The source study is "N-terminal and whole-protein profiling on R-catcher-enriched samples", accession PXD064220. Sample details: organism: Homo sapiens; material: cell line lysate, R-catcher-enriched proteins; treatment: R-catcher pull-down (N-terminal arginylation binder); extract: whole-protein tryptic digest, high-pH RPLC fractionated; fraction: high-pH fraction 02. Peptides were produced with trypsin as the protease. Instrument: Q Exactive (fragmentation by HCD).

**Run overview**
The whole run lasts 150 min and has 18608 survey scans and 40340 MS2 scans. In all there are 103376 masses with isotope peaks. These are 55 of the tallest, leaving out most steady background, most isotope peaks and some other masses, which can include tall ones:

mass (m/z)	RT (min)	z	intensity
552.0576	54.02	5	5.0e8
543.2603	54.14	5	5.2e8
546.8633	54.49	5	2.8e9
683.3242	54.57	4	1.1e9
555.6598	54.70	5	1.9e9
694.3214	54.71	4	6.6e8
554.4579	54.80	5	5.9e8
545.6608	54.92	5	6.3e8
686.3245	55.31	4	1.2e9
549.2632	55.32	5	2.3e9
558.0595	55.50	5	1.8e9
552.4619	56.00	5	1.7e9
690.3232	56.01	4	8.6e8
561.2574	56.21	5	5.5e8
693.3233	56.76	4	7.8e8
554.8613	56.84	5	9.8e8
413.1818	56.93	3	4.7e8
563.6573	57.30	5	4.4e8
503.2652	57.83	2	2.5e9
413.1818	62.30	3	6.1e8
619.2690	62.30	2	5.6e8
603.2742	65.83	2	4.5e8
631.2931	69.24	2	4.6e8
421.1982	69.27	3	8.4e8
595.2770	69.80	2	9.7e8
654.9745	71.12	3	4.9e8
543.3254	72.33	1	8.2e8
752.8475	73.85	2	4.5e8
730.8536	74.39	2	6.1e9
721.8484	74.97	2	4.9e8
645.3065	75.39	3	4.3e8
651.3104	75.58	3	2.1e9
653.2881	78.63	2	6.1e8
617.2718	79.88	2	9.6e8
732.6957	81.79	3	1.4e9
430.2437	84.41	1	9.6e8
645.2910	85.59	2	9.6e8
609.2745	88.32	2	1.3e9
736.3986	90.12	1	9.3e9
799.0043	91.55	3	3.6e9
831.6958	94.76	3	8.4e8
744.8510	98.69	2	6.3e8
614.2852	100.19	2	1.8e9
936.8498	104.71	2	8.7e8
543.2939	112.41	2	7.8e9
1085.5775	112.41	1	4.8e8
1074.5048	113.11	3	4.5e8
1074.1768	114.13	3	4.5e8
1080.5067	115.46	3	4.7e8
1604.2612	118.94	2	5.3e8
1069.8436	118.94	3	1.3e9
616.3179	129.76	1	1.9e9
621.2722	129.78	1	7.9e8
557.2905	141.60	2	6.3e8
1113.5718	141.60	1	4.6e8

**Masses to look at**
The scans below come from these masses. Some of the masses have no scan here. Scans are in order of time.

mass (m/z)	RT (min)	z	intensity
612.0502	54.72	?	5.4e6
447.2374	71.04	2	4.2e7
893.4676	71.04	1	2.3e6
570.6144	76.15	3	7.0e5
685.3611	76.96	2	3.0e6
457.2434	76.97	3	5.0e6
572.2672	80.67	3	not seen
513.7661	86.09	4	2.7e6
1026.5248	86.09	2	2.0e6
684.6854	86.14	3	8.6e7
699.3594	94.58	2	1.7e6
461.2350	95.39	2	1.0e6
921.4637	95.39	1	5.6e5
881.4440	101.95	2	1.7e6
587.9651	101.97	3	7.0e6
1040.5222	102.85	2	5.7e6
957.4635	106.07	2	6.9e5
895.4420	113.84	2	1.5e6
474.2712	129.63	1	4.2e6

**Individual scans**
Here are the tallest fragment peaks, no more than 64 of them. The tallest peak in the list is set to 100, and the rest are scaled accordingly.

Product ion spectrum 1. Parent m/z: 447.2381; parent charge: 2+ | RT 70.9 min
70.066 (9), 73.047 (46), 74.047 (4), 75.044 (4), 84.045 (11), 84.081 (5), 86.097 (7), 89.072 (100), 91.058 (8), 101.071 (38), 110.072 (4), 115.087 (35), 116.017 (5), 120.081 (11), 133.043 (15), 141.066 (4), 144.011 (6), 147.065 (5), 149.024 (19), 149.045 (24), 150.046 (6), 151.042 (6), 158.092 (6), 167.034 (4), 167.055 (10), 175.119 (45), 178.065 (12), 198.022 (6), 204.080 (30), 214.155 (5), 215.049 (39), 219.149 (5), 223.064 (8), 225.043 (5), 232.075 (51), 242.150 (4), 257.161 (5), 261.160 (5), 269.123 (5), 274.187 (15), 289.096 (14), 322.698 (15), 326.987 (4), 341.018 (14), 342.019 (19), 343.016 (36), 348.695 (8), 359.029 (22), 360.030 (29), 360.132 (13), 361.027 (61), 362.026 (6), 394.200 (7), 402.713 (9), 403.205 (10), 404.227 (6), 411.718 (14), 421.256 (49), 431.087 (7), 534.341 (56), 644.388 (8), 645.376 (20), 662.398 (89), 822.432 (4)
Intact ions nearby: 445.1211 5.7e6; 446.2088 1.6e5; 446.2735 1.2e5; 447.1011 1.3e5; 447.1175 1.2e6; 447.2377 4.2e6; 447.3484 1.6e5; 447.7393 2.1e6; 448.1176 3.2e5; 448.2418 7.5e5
Putative peptide: AC[+57.0215]QIFVR (99%)
Peak labels: 175.119 (y1+) | 274.187 (y2+) | 421.256 (y3+) | 534.341 (y4+) | 662.398 (y5+) | 822.432 (y6+) | 411.718 (y6++) | 232.075 (b2+) | 360.132 (b3+) | 158.092 (y1-NH3+) | 257.161 (y2-NH3+) | 404.227 (y3-NH3+) | 645.376 (y5-NH3+) | 403.205 (y6-NH3++) | 204.080 (a2+) | 84.045 (Q-NH3 immonium) | 86.097 (L/I immonium) | 101.071 (Q immonium) | 120.081 (F immonium) | 133.043 (C(cam) immonium)

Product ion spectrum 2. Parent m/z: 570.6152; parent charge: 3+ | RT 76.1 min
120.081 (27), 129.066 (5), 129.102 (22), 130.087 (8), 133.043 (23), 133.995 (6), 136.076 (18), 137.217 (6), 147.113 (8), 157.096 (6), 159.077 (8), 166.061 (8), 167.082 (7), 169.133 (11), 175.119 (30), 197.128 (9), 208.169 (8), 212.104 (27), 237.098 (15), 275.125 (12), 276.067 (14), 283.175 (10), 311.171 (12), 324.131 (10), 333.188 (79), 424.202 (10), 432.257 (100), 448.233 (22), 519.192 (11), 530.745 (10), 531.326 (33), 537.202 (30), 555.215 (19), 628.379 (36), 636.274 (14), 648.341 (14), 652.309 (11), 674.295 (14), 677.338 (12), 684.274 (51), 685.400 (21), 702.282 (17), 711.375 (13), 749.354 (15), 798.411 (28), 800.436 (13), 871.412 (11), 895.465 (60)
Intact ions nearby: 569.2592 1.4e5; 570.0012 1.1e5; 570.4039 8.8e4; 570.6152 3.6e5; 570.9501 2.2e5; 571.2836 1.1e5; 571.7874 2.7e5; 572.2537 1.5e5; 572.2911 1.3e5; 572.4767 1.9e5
Putative peptide: [+27.9949]-HASSGSFLPSANEHLK (85%) / something else (15%)
Peak labels: 147.113 (y1+) | 711.375 (y6+) | 798.411 (y7+) | 895.465 (y8+) | 448.233 (y8++) | 166.061 (b1+) | 237.098 (b2+) | 324.131 (b3+) | 555.215 (b6+) | 702.282 (b7+) | 129.102 (y1-H2O+) | 130.087 (y1-NH3+) | 537.202 (b6-H2O+) | 684.274 (b7-H2O+) | 636.274 (int(PSANEH)) | 120.081 (F immonium)

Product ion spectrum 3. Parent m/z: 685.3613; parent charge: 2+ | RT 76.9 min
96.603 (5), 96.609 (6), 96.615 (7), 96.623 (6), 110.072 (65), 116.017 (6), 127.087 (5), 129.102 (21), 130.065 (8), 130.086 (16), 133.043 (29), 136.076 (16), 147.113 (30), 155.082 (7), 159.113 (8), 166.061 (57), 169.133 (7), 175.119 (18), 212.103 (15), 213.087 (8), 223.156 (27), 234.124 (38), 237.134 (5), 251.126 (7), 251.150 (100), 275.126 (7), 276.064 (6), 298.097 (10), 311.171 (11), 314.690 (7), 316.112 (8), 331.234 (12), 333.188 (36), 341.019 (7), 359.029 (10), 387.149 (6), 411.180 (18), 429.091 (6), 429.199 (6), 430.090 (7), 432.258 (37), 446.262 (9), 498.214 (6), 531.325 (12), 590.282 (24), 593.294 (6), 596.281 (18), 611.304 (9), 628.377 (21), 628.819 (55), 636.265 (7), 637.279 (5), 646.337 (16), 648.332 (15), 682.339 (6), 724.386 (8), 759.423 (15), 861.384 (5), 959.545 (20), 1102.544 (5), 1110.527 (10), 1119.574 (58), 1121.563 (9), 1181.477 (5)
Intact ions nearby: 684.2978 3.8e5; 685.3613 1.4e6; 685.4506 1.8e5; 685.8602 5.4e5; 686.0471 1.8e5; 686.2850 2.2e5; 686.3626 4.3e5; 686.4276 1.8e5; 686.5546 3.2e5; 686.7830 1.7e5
Putative peptide: IHC[+57.0215]SILAEDAIK (99%)
Peak labels: 147.113 (y1+) | 331.234 (y3+) | 446.262 (y4+) | 646.337 (y6+) | 759.423 (y7+) | 959.545 (y9+) | 1119.574 (y10+) | 628.819 (y11++) | 251.150 (b2+) | 411.180 (b3+) | 498.214 (b4+) | 611.304 (b5+) | 724.386 (b6+) | 1110.527 (b10+) | 129.102 (y1-H2O+) | 130.086 (y1-NH3+) | 1102.544 (y10-NH3+) | 593.294 (b5-H2O+) | 223.156 (a2+) | 298.097 (int(HC[+57.0215])) | 316.112 (int(AED)) | 387.149 (int(AEDA)) | 429.199 (int(LAED)) | 110.072 (H immonium) | 133.043 (C(cam) immonium)

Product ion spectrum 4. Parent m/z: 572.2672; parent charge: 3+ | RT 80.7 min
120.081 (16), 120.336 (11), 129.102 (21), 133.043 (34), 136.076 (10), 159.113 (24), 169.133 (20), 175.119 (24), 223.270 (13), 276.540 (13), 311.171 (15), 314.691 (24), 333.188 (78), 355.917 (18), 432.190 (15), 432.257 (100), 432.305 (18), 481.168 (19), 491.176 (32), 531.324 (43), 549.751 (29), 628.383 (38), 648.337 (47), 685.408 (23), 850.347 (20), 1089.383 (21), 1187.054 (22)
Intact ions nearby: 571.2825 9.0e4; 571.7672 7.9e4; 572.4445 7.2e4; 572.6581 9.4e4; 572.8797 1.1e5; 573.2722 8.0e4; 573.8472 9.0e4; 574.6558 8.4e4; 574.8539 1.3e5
Putative peptide: PNVIC[+57.0215]DGC[+57.0215]NGPVVGTR (90%)
Peak labels: 175.119 (y1+) | 333.188 (y3+) | 432.257 (y4+) | 531.324 (y5+) | 628.383 (y6+) | 314.691 (y6++) | 685.408 (y7+) | 311.171 (b3+) | 133.043 (C(cam) immonium)

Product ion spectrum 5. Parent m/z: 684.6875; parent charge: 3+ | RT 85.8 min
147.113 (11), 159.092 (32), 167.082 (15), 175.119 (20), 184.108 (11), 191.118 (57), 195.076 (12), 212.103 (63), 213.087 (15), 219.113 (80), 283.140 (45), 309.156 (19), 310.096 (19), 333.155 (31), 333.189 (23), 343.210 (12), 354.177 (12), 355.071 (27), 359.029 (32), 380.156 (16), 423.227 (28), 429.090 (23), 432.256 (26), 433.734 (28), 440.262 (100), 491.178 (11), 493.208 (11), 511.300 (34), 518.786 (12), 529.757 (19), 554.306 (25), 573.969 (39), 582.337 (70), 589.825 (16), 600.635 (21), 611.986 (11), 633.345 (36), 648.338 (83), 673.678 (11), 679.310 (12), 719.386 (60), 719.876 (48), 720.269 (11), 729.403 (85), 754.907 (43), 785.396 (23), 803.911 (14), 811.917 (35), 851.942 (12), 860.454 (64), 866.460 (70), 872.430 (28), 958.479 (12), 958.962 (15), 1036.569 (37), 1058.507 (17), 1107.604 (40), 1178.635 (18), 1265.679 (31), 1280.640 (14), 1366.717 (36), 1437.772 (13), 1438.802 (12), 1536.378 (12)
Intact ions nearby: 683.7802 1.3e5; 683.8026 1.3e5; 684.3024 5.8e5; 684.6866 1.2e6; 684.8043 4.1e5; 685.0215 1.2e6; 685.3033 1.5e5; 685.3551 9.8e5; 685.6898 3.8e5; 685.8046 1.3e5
Putative peptide: FANPNAATSAAGIHFAAPPAR (99%)
Peak labels: 175.119 (y1+) | 343.210 (y3+) | 440.262 (y4+) | 511.300 (y5+) | 582.337 (y6+) | 729.403 (y7+) | 866.460 (y8+) | 433.734 (y8++) | 1036.569 (y10+) | 518.786 (y10++) | 1107.604 (y11+) | 554.306 (y11++) | 1178.635 (y12+) | 589.825 (y12++) | 1265.679 (y13+) | 633.345 (y13++) | 1366.717 (y14+) | 1437.772 (y15+) | 719.386 (y15++) | 754.907 (y16++) | 811.917 (y17++) | 860.454 (y18++) | 573.969 (y18+++) | 611.986 (y19+++) | 219.113 (b2+) | 333.155 (b3+) | 423.227 (y4-NH3+) | 851.942 (y18-NH3++) | 191.118 (a2+) | 184.108 (int(NP-CO)) | 212.103 (int(NP)) | 283.140 (int(ANP)) | 354.177 (int(PNAA))

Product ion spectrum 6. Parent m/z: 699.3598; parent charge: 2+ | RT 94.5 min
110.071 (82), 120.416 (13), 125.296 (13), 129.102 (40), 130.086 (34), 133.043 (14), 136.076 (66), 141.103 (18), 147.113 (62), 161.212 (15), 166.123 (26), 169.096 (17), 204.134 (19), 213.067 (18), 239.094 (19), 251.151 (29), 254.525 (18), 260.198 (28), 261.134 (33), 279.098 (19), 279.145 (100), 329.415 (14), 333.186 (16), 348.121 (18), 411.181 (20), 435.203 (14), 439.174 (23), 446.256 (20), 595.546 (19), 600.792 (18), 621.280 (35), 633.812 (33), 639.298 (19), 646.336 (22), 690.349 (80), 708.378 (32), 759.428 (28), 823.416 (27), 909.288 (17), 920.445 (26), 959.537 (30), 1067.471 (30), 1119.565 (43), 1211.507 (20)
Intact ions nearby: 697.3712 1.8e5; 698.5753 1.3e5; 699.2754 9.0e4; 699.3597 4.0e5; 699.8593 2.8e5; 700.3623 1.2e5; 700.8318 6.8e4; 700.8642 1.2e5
Against scan 3, the neutral mass is about 28.00 Da heavier. The peaks in common include scan 3's y1+, y4+, y6+, y7+, y9+ and y10+. Shifted by that mass: that scan's b2+ to 279.145, b3+ to 439.174, b5+ to 639.298.
Putative peptide: [+27.9949]-IHC[+57.0215]SILAEDAIK (85%) / something else (15%)
Peak labels: 147.113 (y1+) | 260.198 (y2+) | 446.256 (y4+) | 646.336 (y6+) | 759.428 (y7+) | 959.537 (y9+) | 1119.565 (y10+) | 279.145 (b2+) | 439.174 (b3+) | 639.298 (b5+) | 823.416 (b7+) | 1067.471 (b9+) | 129.102 (y1-H2O+) | 130.086 (y1-NH3+) | 261.134 (b2-H2O+) | 621.280 (b5-H2O+) | 251.151 (a2+) | 411.181 (a3+) | 690.349 (precursor-H2O++) | 110.071 (H immonium) | 133.043 (C(cam) immonium)

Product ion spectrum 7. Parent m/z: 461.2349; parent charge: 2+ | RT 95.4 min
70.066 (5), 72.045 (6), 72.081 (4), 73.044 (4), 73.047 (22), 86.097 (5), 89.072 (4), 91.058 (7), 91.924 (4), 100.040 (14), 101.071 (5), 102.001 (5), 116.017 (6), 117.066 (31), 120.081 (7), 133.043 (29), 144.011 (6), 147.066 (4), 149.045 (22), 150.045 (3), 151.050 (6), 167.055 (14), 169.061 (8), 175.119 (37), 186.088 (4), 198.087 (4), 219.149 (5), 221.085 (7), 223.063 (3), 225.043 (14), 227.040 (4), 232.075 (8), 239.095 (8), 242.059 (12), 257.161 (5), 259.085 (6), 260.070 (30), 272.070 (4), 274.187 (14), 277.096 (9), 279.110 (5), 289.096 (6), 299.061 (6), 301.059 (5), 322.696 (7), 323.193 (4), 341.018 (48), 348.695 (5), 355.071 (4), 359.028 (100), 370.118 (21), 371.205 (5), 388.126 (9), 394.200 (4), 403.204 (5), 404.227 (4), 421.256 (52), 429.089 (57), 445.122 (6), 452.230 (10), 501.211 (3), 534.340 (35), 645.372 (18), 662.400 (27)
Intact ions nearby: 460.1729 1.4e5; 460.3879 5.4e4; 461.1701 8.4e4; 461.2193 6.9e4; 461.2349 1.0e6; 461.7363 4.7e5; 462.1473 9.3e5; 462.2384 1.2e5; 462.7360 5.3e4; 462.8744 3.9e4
Relative to scan 1, the neutral mass is about 27.99 Da heavier. The peaks in common include scan 1's y1+, y2+, y3+, y4+ and y5+. Moved by the same mass: that scan's b2+ to 260.070, b3+ to 388.126.
Putative peptide: [+27.9949]-AC[+57.0215]QIFVR (90%)
Peak labels: 175.119 (y1+) | 274.187 (y2+) | 421.256 (y3+) | 534.340 (y4+) | 662.400 (y5+) | 100.040 (b1+) | 260.070 (b2+) | 388.126 (b3+) | 501.211 (b4+) | 257.161 (y2-NH3+) | 404.227 (y3-NH3+) | 645.372 (y5-NH3+) | 323.193 (y5-NH3++) | 403.204 (y6-NH3++) | 242.059 (b2-H2O+) | 370.118 (b3-H2O+) | 72.045 (a1+) | 232.075 (a2+) | 452.230 (precursor-H2O++) | 72.081 (V immonium) | 86.097 (L/I immonium) | 101.071 (Q immonium) | 120.081 (F immonium) | 133.043 (C(cam) immonium)

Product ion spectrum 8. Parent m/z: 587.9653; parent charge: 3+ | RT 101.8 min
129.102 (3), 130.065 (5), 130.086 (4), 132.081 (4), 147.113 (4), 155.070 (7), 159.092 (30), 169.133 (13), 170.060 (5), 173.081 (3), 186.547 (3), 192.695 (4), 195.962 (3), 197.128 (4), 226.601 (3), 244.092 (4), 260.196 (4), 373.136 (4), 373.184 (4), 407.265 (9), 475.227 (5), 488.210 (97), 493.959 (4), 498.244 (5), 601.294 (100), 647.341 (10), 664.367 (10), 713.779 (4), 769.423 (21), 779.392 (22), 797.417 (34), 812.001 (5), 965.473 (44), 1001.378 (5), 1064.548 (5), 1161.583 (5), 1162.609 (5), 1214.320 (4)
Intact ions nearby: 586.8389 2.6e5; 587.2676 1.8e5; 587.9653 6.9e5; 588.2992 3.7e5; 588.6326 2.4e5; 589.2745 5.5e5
Putative peptide: RTDDIPVWDQEFLK (99%)
Peak labels: 147.113 (y1+) | 260.196 (y2+) | 407.265 (y3+) | 664.367 (y5+) | 779.392 (y6+) | 965.473 (y7+) | 1064.548 (y8+) | 373.184 (b3+) | 488.210 (b4+) | 601.294 (b5+) | 797.417 (b7+) | 129.102 (y1-H2O+) | 130.086 (y1-NH3+) | 647.341 (y5-NH3+) | 769.423 (a7+) | 169.133 (int(PV-CO)) | 197.128 (int(PV)) | 244.092 (int(DQ)) | 373.136 (int(DQE)) | 159.092 (W immonium)

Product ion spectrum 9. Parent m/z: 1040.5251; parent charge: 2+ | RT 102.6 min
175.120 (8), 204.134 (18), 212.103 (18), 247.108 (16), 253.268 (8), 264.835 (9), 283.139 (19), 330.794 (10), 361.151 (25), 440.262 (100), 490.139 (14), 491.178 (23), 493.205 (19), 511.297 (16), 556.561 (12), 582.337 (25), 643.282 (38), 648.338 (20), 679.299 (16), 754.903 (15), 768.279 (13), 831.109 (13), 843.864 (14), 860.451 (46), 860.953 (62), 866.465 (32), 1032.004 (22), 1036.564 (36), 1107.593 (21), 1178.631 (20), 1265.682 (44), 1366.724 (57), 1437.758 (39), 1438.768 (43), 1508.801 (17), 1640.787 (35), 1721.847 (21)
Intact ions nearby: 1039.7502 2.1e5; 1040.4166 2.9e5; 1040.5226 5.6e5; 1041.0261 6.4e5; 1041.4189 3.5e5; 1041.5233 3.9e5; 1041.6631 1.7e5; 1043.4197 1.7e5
Against scan 5, this peptide measures about 27.99 Da heavier. Shared peaks include scan 5's y8+, y10+, y12+, y13+, y14+, y15+, y16++ and y18++. Shifted by that mass: scan 5's b2+ to 247.108, b3+ to 361.151.
Putative peptide: [+27.9949]-FANPNAATSAAGIHFAAPPAR (75%) / something else (25%)
Peak labels: 175.120 (y1+) | 440.262 (y4+) | 511.297 (y5+) | 582.337 (y6+) | 866.465 (y8+) | 1036.564 (y10+) | 1178.631 (y12+) | 1265.682 (y13+) | 1366.724 (y14+) | 1437.758 (y15+) | 1508.801 (y16+) | 754.903 (y16++) | 860.451 (y18++) | 247.108 (b2+) | 361.151 (b3+) | 643.282 (b6+) | 1640.787 (b17+) | 1032.004 (precursor-NH3++) | 212.103 (int(NP)) | 283.139 (int(ANP)) | 860.953 (y18++ isotope) | 1438.768 (y15+ isotope)

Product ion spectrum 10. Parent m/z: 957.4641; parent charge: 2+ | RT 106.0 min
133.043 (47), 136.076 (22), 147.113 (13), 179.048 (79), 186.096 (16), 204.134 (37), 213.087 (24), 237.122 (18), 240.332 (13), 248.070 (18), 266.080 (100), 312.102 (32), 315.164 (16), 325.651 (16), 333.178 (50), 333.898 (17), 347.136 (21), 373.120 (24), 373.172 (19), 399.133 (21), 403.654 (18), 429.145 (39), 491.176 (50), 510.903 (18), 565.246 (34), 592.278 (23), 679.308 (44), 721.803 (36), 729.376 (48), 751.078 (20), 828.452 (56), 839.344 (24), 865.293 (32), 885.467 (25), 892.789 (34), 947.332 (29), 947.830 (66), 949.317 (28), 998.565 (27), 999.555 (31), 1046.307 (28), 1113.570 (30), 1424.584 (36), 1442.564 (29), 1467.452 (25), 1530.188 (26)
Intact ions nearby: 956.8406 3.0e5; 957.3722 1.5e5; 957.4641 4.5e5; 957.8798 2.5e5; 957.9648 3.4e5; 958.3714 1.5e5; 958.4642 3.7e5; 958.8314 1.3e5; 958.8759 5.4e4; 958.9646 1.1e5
Putative peptide: KEDVGTVVGIDLGTTYSC[+57.0215] (99%)
Peak labels: 179.048 (y1+) | 266.080 (y2+) | 429.145 (y3+) | 373.172 (b3+) | 729.376 (b7+) | 828.452 (b8+) | 885.467 (b9+) | 998.565 (b10+) | 1113.570 (b11+) | 248.070 (y2-H2O+) | 133.043 (C(cam) immonium) | 136.076 (Y immonium)

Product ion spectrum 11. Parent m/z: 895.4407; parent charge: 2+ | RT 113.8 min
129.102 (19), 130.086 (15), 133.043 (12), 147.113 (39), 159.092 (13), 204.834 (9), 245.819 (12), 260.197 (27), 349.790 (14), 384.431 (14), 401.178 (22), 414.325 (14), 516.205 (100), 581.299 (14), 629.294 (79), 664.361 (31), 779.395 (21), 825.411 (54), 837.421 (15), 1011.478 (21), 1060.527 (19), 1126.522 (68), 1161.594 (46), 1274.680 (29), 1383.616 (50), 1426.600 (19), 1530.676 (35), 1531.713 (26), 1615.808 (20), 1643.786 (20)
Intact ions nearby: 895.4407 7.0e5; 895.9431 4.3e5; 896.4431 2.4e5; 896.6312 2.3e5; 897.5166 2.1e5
Compared with scan 8, the neutral mass is about 27.99 Da heavier. Recurring here: that scan's y1+, y2+, y5+ and y6+. Shifted by that mass: scan 8's b3+ to 401.178, b4+ to 516.205, b5+ to 629.294, b7+ to 825.411.
Putative peptide: [+27.9949]-RTDDIPVWDQEFLK (85%) / something else (15%)
Peak labels: 147.113 (y1+) | 260.197 (y2+) | 664.361 (y5+) | 779.395 (y6+) | 1161.594 (y9+) | 581.299 (y9++) | 1274.680 (y10+) | 401.178 (b3+) | 516.205 (b4+) | 629.294 (b5+) | 825.411 (b7+) | 1011.478 (b8+) | 1126.522 (b9+) | 1383.616 (b11+) | 1530.676 (b12+) | 1643.786 (b13+) | 129.102 (y1-H2O+) | 130.086 (y1-NH3+) | 159.092 (W immonium)

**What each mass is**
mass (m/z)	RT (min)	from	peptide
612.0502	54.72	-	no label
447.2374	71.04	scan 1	AC[+57.0215]QIFVR
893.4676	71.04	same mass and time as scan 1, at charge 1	AC[+57.0215]QIFVR
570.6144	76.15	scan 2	[+27.9949]-HASSGSFLPSANEHLK
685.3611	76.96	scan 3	IHC[+57.0215]SILAEDAIK
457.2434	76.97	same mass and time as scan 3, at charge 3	IHC[+57.0215]SILAEDAIK
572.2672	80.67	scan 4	PNVIC[+57.0215]DGC[+57.0215]NGPVVGTR
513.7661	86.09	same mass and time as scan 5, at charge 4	FANPNAATSAAGIHFAAPPAR
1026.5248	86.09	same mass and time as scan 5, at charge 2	FANPNAATSAAGIHFAAPPAR
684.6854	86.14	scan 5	FANPNAATSAAGIHFAAPPAR
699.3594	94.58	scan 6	[+27.9949]-IHC[+57.0215]SILAEDAIK
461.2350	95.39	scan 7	[+27.9949]-AC[+57.0215]QIFVR
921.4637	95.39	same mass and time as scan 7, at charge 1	[+27.9949]-AC[+57.0215]QIFVR
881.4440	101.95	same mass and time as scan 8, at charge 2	RTDDIPVWDQEFLK
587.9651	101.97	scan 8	RTDDIPVWDQEFLK
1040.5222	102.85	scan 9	[+27.9949]-FANPNAATSAAGIHFAAPPAR (uncertain)
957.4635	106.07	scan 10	KEDVGTVVGIDLGTTYSC[+57.0215]
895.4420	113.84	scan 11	[+27.9949]-RTDDIPVWDQEFLK
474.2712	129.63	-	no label